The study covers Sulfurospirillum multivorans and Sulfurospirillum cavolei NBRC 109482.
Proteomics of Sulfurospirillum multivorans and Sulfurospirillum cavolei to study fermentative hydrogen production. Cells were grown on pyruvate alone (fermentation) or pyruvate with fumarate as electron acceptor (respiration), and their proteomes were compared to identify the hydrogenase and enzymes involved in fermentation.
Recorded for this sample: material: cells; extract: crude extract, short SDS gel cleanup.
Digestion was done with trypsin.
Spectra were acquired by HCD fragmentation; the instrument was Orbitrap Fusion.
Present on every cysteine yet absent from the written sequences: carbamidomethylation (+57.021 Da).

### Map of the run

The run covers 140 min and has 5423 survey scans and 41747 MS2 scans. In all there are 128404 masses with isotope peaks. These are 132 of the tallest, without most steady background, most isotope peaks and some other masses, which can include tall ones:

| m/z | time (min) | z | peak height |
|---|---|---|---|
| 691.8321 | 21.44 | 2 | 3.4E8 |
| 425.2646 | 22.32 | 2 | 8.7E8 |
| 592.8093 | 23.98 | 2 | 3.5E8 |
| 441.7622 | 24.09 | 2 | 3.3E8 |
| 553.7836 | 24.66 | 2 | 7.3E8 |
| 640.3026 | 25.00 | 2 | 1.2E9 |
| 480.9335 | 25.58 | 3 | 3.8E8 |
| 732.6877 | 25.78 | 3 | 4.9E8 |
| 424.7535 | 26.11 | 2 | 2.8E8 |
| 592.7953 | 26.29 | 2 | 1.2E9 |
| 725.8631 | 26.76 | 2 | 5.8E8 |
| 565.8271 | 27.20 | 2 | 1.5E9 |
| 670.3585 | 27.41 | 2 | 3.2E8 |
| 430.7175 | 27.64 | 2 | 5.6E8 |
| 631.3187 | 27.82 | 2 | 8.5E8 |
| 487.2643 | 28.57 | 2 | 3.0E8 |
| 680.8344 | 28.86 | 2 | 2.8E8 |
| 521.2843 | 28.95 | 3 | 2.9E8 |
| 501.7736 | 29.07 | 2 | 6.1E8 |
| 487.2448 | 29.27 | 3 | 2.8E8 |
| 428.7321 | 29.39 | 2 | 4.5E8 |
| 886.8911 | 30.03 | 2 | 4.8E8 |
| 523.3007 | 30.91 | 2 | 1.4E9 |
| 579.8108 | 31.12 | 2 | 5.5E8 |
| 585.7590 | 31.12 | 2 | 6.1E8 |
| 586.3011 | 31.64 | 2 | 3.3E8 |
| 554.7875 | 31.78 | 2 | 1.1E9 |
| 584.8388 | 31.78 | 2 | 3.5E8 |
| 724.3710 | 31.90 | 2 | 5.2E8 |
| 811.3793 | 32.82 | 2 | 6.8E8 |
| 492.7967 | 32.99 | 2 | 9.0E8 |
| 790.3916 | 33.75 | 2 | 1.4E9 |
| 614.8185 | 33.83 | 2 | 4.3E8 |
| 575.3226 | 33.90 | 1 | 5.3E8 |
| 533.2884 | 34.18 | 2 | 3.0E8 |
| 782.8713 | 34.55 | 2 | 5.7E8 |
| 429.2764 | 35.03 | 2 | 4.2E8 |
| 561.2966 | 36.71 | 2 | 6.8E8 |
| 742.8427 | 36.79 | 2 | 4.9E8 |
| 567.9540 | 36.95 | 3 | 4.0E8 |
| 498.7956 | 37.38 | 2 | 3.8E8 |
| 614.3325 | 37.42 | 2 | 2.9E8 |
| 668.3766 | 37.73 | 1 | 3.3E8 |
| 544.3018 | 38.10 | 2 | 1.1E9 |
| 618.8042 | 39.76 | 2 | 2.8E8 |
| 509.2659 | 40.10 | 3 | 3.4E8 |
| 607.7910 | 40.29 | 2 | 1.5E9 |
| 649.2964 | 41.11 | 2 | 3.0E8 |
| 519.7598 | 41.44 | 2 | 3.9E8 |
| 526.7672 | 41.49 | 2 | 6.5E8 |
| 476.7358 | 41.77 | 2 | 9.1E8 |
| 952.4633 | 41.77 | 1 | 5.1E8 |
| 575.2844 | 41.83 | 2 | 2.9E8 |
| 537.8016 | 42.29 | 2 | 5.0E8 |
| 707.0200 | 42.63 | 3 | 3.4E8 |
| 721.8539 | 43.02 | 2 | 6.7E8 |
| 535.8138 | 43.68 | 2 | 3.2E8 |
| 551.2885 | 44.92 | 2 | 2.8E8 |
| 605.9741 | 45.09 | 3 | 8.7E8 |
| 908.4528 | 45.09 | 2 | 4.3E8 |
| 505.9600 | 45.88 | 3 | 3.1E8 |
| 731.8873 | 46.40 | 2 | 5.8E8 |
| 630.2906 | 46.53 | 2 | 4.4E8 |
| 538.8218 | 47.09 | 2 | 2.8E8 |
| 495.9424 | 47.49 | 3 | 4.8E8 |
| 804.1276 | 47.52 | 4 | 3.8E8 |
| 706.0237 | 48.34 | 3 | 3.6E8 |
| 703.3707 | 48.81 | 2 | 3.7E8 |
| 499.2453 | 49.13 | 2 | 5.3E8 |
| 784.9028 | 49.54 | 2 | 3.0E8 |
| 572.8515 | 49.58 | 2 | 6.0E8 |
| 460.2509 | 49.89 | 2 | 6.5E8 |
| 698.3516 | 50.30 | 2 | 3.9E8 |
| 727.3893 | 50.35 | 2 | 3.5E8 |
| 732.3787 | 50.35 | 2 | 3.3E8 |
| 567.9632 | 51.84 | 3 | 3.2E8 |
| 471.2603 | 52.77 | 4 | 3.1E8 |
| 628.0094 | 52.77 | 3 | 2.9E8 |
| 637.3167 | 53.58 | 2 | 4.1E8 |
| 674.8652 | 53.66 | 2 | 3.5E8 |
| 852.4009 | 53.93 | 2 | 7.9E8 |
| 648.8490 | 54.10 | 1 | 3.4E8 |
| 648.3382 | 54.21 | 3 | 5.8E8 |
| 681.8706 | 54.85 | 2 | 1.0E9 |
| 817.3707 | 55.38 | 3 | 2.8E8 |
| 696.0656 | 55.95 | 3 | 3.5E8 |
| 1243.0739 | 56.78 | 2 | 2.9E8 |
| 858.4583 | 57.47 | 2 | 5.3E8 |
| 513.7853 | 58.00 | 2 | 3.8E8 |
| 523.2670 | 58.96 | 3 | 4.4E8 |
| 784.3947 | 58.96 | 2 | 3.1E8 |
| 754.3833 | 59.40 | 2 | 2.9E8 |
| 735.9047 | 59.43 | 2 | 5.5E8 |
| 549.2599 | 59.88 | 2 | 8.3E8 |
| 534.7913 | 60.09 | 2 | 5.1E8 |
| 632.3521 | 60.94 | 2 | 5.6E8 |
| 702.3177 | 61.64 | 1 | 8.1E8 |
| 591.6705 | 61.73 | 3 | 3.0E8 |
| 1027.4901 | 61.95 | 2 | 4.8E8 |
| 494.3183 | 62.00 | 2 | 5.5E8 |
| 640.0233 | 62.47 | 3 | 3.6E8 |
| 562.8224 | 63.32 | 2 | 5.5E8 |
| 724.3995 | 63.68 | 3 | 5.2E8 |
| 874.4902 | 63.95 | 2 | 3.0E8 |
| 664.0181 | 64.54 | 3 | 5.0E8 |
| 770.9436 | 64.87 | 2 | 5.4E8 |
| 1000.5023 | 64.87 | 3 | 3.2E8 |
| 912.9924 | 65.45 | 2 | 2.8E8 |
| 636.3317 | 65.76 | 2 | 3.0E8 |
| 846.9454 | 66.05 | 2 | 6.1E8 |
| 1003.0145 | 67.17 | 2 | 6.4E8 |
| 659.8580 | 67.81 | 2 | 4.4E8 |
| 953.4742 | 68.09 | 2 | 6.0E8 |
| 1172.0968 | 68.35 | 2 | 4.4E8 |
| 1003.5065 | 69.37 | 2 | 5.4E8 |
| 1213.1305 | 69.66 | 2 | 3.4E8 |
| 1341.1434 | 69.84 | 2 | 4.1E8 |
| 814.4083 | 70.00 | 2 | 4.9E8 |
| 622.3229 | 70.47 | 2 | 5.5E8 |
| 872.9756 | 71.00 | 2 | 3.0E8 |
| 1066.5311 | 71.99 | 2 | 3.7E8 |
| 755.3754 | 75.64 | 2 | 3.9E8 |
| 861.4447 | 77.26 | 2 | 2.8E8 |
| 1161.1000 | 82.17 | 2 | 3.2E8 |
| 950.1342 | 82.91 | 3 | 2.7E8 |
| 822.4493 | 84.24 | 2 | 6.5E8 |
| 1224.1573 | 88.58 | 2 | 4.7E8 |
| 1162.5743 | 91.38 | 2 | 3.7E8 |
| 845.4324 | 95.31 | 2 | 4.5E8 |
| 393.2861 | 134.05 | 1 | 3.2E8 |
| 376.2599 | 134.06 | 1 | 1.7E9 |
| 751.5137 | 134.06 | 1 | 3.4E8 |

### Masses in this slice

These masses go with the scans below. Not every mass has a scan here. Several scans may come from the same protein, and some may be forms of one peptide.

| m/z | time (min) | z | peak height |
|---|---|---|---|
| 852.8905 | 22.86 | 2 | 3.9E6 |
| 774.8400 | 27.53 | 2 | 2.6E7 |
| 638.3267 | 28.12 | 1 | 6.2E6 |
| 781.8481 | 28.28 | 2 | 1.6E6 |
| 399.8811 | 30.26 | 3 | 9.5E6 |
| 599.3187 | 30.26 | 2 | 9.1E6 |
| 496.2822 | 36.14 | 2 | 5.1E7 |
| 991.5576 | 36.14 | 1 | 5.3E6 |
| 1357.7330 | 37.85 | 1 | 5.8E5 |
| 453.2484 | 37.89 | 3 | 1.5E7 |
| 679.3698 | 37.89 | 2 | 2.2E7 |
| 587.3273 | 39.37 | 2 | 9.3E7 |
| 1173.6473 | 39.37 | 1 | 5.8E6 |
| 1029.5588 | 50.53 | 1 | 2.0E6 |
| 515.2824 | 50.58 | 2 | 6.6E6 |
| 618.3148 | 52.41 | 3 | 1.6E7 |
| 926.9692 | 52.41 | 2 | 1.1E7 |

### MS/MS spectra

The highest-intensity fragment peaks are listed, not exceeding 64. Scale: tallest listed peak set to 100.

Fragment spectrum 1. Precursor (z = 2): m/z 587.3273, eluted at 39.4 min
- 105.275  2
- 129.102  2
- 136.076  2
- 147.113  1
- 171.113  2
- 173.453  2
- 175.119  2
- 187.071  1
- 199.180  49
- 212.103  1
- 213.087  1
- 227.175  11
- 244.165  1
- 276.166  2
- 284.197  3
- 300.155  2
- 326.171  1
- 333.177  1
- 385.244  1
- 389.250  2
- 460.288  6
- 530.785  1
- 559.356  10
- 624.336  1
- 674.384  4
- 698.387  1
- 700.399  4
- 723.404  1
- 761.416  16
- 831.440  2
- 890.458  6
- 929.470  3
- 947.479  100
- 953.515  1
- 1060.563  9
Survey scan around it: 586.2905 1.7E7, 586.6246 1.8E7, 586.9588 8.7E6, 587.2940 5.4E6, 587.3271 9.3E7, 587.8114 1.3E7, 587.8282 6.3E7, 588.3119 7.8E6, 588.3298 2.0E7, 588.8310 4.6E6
Ranked matches:
#1 IIGESDVAITR, secure
Source protein: D-3-phosphoglycerate dehydrogenase (serA, A0AA86DXH8)
Peak identities: {"947.479": "y9", "199.180": "a2", "761.416": "y7", "227.175": "b2", "559.356": "y5", "1060.563": "y10", "890.458": "y8", "460.288": "y4", "674.384": "y6", "284.197": "b3", "929.470": "y9-H2O", "175.119": "y1", "276.166": "y2", "389.250": "y3", "171.113": "int IG", "300.155": "int IGE", "187.071": "int GE", "530.785": "y10++", "385.244": "int VAIT"}

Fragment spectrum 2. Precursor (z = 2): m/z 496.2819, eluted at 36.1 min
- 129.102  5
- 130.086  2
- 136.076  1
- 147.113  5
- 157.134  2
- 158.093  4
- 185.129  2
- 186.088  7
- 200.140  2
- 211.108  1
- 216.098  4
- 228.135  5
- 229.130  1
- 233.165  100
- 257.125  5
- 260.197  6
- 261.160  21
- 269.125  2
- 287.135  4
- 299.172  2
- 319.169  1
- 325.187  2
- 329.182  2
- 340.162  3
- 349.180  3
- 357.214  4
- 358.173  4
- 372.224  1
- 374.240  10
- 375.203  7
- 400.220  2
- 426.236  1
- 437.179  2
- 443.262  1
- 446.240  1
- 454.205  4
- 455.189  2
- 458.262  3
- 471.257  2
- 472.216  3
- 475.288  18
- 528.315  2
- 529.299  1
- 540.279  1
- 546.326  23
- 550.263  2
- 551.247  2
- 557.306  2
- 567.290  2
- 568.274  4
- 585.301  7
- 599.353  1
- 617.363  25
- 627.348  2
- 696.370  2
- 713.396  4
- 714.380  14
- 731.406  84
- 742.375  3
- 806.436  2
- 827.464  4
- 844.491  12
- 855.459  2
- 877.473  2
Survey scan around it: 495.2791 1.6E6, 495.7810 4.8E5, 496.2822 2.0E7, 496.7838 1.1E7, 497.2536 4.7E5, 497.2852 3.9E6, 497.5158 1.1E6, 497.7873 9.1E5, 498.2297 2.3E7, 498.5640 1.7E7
Ranked matches:
#1 FLNAATNLK, secure
Source protein: D-3-phosphoglycerate dehydrogenase (serA, A0AA86DXH8)
Peak identities: {"233.165": "a2", "731.406": "y7", "617.363": "y6", "546.326": "y5", "261.160": "b2", "475.288": "y4", "714.380": "y7-NH3", "844.491": "y8", "374.240": "y3", "186.088": "int NA", "375.203": "b3", "260.197": "y2", "228.135": "int LN", "147.113": "y1", "257.125": "int NAA", "129.102": "y1-H2O", "358.173": "b3-NH3", "357.214": "y3-NH3", "287.135": "int ATN", "158.093": "int NA-CO", "827.464": "y8-NH3", "216.098": "int TN", "713.396": "y7-H2O", "458.262": "y4-NH3", "130.086": "y1-NH3", "528.315": "y5-H2O", "400.220": "int ATNL", "299.172": "int LNA", "329.182": "int TNL", "200.140": "int LN-CO", "269.125": "int ATN-H2O", "446.240": "b4", "599.353": "y6-H2O", "529.299": "y5-NH3"}

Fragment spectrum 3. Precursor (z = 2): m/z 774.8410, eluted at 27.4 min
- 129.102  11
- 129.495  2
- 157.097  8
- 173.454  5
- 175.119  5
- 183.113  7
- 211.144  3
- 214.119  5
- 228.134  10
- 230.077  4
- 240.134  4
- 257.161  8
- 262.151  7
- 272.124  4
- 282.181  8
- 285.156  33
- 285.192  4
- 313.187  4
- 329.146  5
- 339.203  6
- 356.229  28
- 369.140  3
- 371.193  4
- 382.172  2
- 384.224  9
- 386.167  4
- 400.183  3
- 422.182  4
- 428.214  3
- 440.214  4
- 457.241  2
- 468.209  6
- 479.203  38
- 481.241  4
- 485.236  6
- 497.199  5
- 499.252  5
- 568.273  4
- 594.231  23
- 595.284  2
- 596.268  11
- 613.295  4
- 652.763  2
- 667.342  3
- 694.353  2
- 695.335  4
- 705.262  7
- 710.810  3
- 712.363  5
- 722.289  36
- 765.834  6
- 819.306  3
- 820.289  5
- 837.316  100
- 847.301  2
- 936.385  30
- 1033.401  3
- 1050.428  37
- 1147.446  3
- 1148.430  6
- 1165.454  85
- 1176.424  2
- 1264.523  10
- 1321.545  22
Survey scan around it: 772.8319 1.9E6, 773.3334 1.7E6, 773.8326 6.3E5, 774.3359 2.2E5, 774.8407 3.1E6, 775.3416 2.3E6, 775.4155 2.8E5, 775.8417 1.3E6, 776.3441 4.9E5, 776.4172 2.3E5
Ranked matches:
#1 AGVGVDNVDQDGCSR, secure
Source protein: D-3-phosphoglycerate dehydrogenase (serA, A0AA86DXH8)
Peak identities: {"837.316": "y7", "1165.454": "y10", "479.203": "y4", "1050.428": "y9", "722.289": "y6", "285.156": "b4", "936.385": "y8", "356.229": "a5", "594.231": "y5", "1321.545": "y12", "596.268": "b7-NH3", "129.102": "int GV-CO", "1264.523": "y11", "228.134": "b3", "384.224": "b5", "157.097": "int GV", "257.161": "a4", "705.262": "y6-NH3", "262.151": "y2", "1148.430": "y10-NH3", "765.834": "precursor-H2O++", "712.363": "b8", "175.119": "y1", "820.289": "y7-NH3", "499.252": "b6", "214.119": "int NV", "329.146": "int VDN", "371.193": "int VGVD", "230.077": "int DN", "272.124": "int GVD", "481.241": "b6-H2O", "422.182": "y3", "613.295": "b7", "695.335": "b8-NH3", "313.187": "int GVGV", "386.167": "int GVDN", "710.810": "y13++", "428.214": "int VDNV", "819.306": "y7-H2O", "1033.401": "y9-NH3", "1147.446": "y10-H2O", "652.763": "y12-NH3++", "694.353": "b8-H2O", "595.284": "b7-H2O"}

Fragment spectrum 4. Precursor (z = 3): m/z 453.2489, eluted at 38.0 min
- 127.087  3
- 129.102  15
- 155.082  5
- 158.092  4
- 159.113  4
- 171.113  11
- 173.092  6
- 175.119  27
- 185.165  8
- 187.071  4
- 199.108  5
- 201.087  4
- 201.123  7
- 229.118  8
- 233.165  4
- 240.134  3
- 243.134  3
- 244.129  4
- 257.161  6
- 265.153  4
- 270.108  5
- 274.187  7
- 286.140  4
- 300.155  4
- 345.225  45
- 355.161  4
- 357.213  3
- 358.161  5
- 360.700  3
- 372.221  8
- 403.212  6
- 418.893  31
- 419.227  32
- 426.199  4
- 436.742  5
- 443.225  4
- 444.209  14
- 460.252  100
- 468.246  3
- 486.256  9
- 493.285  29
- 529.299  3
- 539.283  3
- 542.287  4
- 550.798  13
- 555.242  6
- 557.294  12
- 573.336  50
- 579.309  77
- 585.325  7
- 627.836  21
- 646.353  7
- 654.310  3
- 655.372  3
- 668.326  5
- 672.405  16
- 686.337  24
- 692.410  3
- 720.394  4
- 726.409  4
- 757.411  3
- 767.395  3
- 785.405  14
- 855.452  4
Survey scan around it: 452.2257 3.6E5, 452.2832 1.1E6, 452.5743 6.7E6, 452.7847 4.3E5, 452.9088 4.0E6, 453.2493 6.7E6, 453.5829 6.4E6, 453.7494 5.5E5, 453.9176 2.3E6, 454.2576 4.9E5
Ranked matches:
#1 AEKDIEVIDAVR, secure
Source protein: D-3-phosphoglycerate dehydrogenase (serA, A0AA86DXH8)
Peak identities: {"460.252": "y4", "573.336": "y5", "345.225": "y3", "175.119": "y1", "686.337": "b6", "672.405": "y6", "785.405": "b7", "444.209": "b4", "557.294": "b5", "171.113": "int AV", "486.256": "int EKDI", "229.118": "int DI", "201.123": "int DI-CO", "274.187": "y2", "257.161": "y2-NH3", "173.092": "a2", "358.161": "int DIE", "668.326": "b6-H2O", "426.199": "b4-H2O", "201.087": "b2", "443.225": "y4-NH3", "244.129": "int KD", "158.092": "y1-NH3", "286.140": "int DAV", "187.071": "int DA", "300.155": "int IDA", "529.299": "a5", "357.213": "int KDI", "757.411": "a7", "655.372": "y6-NH3", "767.395": "b7-H2O", "539.283": "b5-H2O", "243.134": "int IE"}

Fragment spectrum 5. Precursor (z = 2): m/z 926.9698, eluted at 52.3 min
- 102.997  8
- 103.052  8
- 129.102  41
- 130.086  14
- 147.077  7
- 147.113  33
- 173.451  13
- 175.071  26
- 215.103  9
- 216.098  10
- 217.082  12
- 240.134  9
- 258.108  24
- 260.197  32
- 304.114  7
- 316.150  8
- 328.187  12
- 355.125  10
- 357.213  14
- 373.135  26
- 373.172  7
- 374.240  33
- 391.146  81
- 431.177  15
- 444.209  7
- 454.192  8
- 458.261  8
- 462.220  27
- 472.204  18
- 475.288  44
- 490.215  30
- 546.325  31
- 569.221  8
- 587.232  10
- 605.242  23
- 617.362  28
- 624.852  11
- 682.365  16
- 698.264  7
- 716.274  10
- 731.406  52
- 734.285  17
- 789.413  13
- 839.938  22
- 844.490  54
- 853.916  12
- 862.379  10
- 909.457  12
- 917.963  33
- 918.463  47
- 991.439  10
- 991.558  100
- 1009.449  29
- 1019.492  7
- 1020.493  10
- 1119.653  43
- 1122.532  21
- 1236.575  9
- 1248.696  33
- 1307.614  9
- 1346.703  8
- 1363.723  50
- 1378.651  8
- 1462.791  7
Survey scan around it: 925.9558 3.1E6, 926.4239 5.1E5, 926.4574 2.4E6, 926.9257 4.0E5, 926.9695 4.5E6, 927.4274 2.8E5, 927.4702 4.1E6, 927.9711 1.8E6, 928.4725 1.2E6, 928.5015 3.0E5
Against scan 2, this peptide measures about 861.38 Da heavier. Recurring here: scan 2's y1, y2, y3, y4, y5, y6, y7 and y8. Moved by the same mass: scan 2's b2 to 1122.532 (b10 here), b3 to 1236.575 (b11 here), b4 to 1307.614 (b12 here).
Ranked matches:
#1 SSTDVDEKFLNAATNLK, secure
Source protein: D-3-phosphoglycerate dehydrogenase (serA, A0AA86DXH8)
Peak identities: {"991.558": "y9", "391.146": "b4", "844.490": "y8", "731.406": "y7", "1363.723": "y12", "918.463": "precursor-NH3++", "475.288": "y4", "1119.653": "y10", "129.102": "y1-H2O", "374.240": "y3", "917.963": "precursor-H2O++", "147.113": "y1", "1248.696": "y11", "260.197": "y2", "546.325": "y5", "490.215": "b5", "1009.449": "b9", "617.362": "y6", "462.220": "a5", "373.135": "b4-H2O", "175.071": "b2", "258.108": "b3-H2O", "605.242": "b6", "839.938": "y15++", "1122.532": "b10", "472.204": "b5-H2O", "734.285": "b7", "682.365": "y12++", "431.177": "int TDVD", "130.086": "y1-NH3", "357.213": "y3-NH3", "789.413": "y14++", "217.082": "int TD", "853.916": "b16++", "624.852": "y11++", "216.098": "int TN", "587.232": "b6-H2O", "991.439": "b9-H2O", "716.274": "b7-H2O", "862.379": "b8", "215.103": "int DV", "1236.575": "b11", "1307.614": "b12", "1346.703": "y12-NH3", "316.150": "int TDV", "458.261": "y4-NH3", "1378.651": "b13", "304.114": "int STD", "147.077": "a2", "1462.791": "y13", "373.172": "int DEK"}

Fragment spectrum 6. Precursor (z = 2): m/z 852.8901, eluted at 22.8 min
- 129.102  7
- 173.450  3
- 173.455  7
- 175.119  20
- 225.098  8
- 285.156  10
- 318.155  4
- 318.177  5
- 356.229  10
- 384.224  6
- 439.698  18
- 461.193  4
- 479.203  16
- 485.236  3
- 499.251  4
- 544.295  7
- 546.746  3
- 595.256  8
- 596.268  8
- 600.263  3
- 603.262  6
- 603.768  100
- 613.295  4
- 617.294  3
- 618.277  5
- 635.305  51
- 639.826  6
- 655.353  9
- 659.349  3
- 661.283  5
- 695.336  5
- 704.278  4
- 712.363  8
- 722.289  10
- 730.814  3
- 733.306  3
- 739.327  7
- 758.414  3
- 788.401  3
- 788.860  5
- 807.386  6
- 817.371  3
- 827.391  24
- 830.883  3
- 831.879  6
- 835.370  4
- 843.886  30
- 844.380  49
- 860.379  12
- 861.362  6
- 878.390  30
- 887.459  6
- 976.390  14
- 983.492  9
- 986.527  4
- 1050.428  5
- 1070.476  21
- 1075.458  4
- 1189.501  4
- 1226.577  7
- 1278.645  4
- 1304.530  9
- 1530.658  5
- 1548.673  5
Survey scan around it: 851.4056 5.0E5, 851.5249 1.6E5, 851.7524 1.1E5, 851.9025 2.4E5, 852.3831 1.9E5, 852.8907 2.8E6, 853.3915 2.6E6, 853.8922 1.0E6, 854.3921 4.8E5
Compared with scan 3, the neutral mass is about 156.10 Da heavier. The peaks in common include scan 3's b4, b5, b6, b7, b8 and y1. Shifted by that mass, divided by the ion's charge: that scan's y4 to 635.305 (y5 here), y6 to 878.390 (y7 here), y13++ to 788.860 (y14++ here).
Ranked matches:
#1 AGVGVDNVDQDGCSRR, secure
Source protein: D-3-phosphoglycerate dehydrogenase (serA, A0AA86DXH8)
Peak identities: {"603.768": "y10++", "635.305": "y5", "844.380": "precursor-NH3++", "843.886": "precursor-H2O++", "878.390": "y7", "827.391": "b9", "1070.476": "b11", "175.119": "y1", "976.390": "y8-NH3", "860.379": "y7-H2O", "356.229": "a5", "285.156": "b4", "1304.530": "y11-NH3", "712.363": "b8", "596.268": "b7-NH3", "595.256": "y10-NH3++", "739.327": "y13++", "861.362": "y7-NH3", "384.224": "b5", "788.860": "y14++", "618.277": "y5-NH3", "695.336": "b8-NH3", "1530.658": "b15", "661.283": "y11++", "499.251": "b6", "613.295": "b7", "461.193": "int GCSR", "1075.458": "y9-NH3", "1189.501": "y10-NH3", "546.746": "y9++", "730.814": "y13-NH3++", "733.306": "y6-NH3", "617.294": "y5-H2O", "817.371": "y15++"}

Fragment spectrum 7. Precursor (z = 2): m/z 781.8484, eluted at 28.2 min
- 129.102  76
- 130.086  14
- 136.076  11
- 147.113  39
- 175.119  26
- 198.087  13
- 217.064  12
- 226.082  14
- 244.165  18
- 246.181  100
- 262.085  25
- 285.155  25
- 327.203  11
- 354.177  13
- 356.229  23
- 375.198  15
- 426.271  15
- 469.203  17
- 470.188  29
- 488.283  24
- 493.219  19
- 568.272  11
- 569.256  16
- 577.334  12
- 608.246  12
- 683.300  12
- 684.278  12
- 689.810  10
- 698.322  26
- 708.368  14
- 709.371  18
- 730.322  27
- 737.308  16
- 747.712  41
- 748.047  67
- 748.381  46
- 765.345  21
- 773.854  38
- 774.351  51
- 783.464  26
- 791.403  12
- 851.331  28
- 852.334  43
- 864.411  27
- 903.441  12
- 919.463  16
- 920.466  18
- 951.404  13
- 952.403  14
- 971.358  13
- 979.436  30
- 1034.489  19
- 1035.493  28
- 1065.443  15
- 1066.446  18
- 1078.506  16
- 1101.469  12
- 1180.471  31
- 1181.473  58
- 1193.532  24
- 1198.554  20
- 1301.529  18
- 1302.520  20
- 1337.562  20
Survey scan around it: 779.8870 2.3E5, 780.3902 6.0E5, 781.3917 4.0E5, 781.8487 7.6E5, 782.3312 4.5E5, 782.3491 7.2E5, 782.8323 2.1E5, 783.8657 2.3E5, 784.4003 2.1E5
Ranked matches:
#1 AGVGVDNVDQEGCSR, probable
Source protein: a variant or close relative of D-3-phosphoglycerate dehydrogenase (serA, A0AA86DXH8)
Peak identities: {"851.331": "y7", "175.119": "y1", "285.155": "b4", "608.246": "y5"}

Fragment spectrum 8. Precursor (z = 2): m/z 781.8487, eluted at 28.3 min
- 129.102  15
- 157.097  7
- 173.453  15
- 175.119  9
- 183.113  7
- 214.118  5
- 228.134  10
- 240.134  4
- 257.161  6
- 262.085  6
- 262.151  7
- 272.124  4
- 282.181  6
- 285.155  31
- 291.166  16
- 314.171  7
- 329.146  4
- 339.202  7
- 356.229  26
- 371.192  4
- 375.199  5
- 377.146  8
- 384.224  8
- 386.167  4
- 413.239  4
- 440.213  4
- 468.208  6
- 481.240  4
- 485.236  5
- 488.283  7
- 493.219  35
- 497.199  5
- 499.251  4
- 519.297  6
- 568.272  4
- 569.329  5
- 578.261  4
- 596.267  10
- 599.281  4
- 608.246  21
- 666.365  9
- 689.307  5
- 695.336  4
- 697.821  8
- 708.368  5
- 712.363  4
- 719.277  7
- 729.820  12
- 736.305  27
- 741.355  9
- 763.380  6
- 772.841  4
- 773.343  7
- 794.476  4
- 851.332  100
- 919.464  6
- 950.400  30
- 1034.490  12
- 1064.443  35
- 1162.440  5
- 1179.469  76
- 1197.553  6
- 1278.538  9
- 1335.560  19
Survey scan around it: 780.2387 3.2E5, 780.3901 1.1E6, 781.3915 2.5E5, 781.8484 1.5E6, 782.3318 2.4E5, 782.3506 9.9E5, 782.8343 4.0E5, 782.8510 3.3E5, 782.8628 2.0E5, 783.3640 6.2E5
Same precursor as scan 7 and at about the same time. Shared peaks include that scan's b4, y1, y5 and y7.
Ranked matches:
#1 AGVGVDNVDQEGCSR, secure
Source protein: a variant or close relative of D-3-phosphoglycerate dehydrogenase (serA, A0AA86DXH8)
Peak identities: {"851.332": "y7", "1179.469": "y10", "1064.443": "y9", "285.155": "b4", "950.400": "y8", "736.305": "y6", "356.229": "a5", "608.246": "y5", "1335.560": "y12", "129.102": "int GV-CO", "228.134": "b3", "596.267": "b7-NH3", "1278.538": "y11", "175.119": "y1", "384.224": "b5", "262.151": "y2", "773.343": "precursor-H2O++ iso1", "157.097": "int GV", "719.277": "y6-NH3", "257.161": "a4", "1162.440": "y10-NH3", "214.118": "int NV", "481.240": "b6-H2O", "772.841": "precursor-H2O++", "712.363": "b8", "329.146": "int VDN", "272.124": "int GVD", "695.336": "b8-NH3", "499.251": "b6", "386.167": "int GVDN", "371.192": "int VGVD"}

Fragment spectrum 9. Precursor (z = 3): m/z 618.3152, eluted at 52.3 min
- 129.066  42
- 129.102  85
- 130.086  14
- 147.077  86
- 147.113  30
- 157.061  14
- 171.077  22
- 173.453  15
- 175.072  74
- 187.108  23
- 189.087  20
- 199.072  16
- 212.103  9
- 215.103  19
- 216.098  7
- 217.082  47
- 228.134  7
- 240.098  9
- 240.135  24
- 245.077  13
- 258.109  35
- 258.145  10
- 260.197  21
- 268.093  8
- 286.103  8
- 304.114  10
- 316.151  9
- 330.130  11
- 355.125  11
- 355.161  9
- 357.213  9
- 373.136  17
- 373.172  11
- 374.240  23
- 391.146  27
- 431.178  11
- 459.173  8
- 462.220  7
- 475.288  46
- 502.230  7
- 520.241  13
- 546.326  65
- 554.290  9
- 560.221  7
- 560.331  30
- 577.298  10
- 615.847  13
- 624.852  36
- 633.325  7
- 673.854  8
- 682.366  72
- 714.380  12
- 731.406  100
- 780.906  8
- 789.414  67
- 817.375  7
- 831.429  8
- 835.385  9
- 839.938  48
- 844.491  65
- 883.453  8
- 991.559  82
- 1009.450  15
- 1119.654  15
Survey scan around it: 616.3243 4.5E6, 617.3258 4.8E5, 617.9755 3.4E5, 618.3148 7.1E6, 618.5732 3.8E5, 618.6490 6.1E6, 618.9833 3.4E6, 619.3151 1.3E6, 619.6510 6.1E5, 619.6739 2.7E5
Same neutral mass as scan 5, at another charge and at about the same time. Recurring here: scan 5's y7, y8, y9, y10, y11++, y12++, y14++ and y15++.
Ranked matches:
#1 SSTDVDEKFLNAATNLK, secure
Source protein: D-3-phosphoglycerate dehydrogenase (serA, A0AA86DXH8)
Peak identities: {"731.406": "y7", "147.077": "a2", "129.102": "y1-H2O", "991.559": "y9", "175.072": "b2", "682.366": "y12++", "789.414": "y14++", "546.326": "y5", "844.491": "y8", "839.938": "y15++", "217.082": "int TD", "475.288": "y4", "624.852": "y11++", "258.109": "b3-H2O", "560.331": "y10++", "147.113": "y1", "391.146": "b4", "240.135": "int EK-H2O", "187.108": "int DV-CO", "374.240": "y3", "171.077": "int ST-H2O", "260.197": "y2", "189.087": "int ST", "215.103": "int DV", "373.136": "b4-H2O", "199.072": "int TD-H2O", "1119.654": "y10", "1009.450": "b9", "157.061": "b2-H2O", "130.086": "y1-NH3", "245.077": "int DE", "520.241": "int DEKF", "615.847": "y11-H2O++", "714.380": "y7-NH3", "431.178": "int TDVD", "330.130": "int DVD", "373.172": "int DEK", "304.114": "int STD", "258.145": "int EK", "357.213": "y3-NH3", "316.151": "int TDV", "355.161": "int DEK-H2O", "286.103": "int STD-H2O", "673.854": "y12-NH3++", "780.906": "y14-NH3++", "883.453": "y16++", "459.173": "int DVDE", "831.429": "y15-NH3++", "228.134": "int LN", "216.098": "int TN"}

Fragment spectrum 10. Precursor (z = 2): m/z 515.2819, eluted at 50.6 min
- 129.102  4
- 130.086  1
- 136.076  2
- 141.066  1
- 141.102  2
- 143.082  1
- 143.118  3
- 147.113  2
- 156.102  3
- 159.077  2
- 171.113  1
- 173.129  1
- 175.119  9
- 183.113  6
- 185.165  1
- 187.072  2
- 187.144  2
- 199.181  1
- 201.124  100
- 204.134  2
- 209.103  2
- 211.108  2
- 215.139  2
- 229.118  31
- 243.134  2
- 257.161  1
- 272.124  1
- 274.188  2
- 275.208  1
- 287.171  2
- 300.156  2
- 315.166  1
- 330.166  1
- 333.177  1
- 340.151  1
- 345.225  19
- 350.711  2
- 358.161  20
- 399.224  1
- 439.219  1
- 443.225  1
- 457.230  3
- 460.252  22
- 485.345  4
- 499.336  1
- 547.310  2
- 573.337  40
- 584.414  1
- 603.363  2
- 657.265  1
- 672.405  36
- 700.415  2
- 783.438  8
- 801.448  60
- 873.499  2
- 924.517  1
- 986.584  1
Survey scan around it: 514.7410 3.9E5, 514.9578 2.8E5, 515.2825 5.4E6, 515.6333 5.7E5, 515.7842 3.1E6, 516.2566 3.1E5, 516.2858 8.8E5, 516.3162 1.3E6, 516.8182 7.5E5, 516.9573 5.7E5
Compared with scan 4, this peptide measures about 328.18 Da lighter. Shared peaks include scan 4's y1, y2, y3, y4, y5 and y6. Shifted by that mass: scan 4's b5 to 229.118 (b2 here), b6 to 358.161 (b3 here), b7 to 457.230 (b4 here).
Ranked matches:
#1 DIEVIDAVR, secure
Source protein: D-3-phosphoglycerate dehydrogenase (serA, A0AA86DXH8)
Peak identities: {"201.124": "a2", "801.448": "y7", "573.337": "y5", "672.405": "y6", "229.118": "b2", "460.252": "y4", "358.161": "b3", "345.225": "y3", "175.119": "y1", "783.438": "y7-H2O", "143.118": "int AV-CO", "457.230": "b4", "274.188": "y2", "287.171": "y5++", "215.139": "int IE-CO", "159.077": "int DA-CO", "243.134": "int IE", "300.156": "int IDA", "187.072": "int DA", "211.108": "b2-H2O", "399.224": "int VIDA", "439.219": "b4-H2O", "257.161": "y2-NH3", "171.113": "int AV", "443.225": "y4-NH3", "330.166": "a3", "340.151": "b3-H2O"}

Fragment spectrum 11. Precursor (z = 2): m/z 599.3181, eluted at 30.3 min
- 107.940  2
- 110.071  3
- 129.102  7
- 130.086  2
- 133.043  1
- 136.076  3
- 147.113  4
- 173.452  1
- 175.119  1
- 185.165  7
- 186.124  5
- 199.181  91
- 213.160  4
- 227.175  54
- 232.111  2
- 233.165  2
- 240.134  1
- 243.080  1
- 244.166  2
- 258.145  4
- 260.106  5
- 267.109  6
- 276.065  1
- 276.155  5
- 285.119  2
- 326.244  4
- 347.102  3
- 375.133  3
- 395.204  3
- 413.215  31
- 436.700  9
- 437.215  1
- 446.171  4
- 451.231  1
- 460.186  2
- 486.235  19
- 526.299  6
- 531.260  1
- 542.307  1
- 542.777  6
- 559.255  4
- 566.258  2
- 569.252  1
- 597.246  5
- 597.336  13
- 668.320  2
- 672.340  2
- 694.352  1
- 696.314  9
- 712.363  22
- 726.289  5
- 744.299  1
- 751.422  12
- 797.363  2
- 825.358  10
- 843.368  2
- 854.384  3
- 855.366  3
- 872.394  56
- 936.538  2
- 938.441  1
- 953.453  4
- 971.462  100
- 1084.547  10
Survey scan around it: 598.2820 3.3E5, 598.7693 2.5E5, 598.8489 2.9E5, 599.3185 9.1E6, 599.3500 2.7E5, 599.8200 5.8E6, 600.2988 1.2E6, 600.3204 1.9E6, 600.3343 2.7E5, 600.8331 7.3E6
Ranked matches:
#1 IIVCDAIHEK, secure
Source protein: D-3-phosphoglycerate dehydrogenase (serA, A0AA86DXH8)
Peak identities: {"971.462": "y8", "199.181": "a2", "872.394": "y7", "227.175": "b2", "413.215": "y3", "712.363": "y6", "486.235": "y8++", "597.336": "y5", "1084.547": "y9", "436.700": "y7++", "129.102": "y1-H2O", "185.165": "int IV-CO", "267.109": "int HE", "542.777": "y9++", "526.299": "y4", "276.155": "y2", "260.106": "int VC", "147.113": "y1", "213.160": "int IV", "953.453": "y8-H2O", "446.171": "int VCDA", "326.244": "b3", "258.145": "y2-H2O", "375.133": "int VCD", "110.071": "imm(H)", "347.102": "int CDA", "855.366": "y7-NH3", "854.384": "y7-H2O", "395.204": "y3-H2O", "460.186": "int CDAI", "232.111": "int VC-CO", "130.086": "y1-NH3", "672.340": "b6", "133.043": "imm(C(cam))", "276.065": "int CD", "437.215": "int DAIH", "451.231": "int AIHE", "694.352": "y6-H2O"}

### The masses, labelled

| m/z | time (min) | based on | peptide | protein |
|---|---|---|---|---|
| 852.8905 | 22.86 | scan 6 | AGVGVDNVDQDGCSRR | serA |
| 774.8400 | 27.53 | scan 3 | AGVGVDNVDQDGCSR | serA |
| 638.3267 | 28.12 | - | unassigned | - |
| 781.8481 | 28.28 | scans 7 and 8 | AGVGVDNVDQEGCSR | a variant or close relative of serA |
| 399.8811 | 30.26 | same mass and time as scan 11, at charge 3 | IIVCDAIHEK | serA |
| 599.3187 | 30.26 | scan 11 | IIVCDAIHEK | serA |
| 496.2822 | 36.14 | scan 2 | FLNAATNLK | serA |
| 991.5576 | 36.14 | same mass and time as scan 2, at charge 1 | FLNAATNLK | serA |
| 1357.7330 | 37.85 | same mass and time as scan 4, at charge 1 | AEKDIEVIDAVR | serA |
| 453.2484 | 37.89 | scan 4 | AEKDIEVIDAVR | serA |
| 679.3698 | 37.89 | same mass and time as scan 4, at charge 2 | AEKDIEVIDAVR | serA |
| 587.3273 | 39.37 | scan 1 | IIGESDVAITR | serA |
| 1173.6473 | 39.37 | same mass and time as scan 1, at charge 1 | IIGESDVAITR | serA |
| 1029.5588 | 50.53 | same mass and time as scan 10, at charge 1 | DIEVIDAVR | serA |
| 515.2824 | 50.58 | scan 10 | DIEVIDAVR | serA |
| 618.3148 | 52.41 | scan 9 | SSTDVDEKFLNAATNLK | serA |
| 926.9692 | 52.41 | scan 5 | SSTDVDEKFLNAATNLK | serA |

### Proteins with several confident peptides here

- Scans 1, 2, 3, 4, 5, 6, 7, 8, 9, 10 and 11: 9 peptides of D-3-phosphoglycerate dehydrogenase (serA, A0AA86DXH8) or of its close relatives.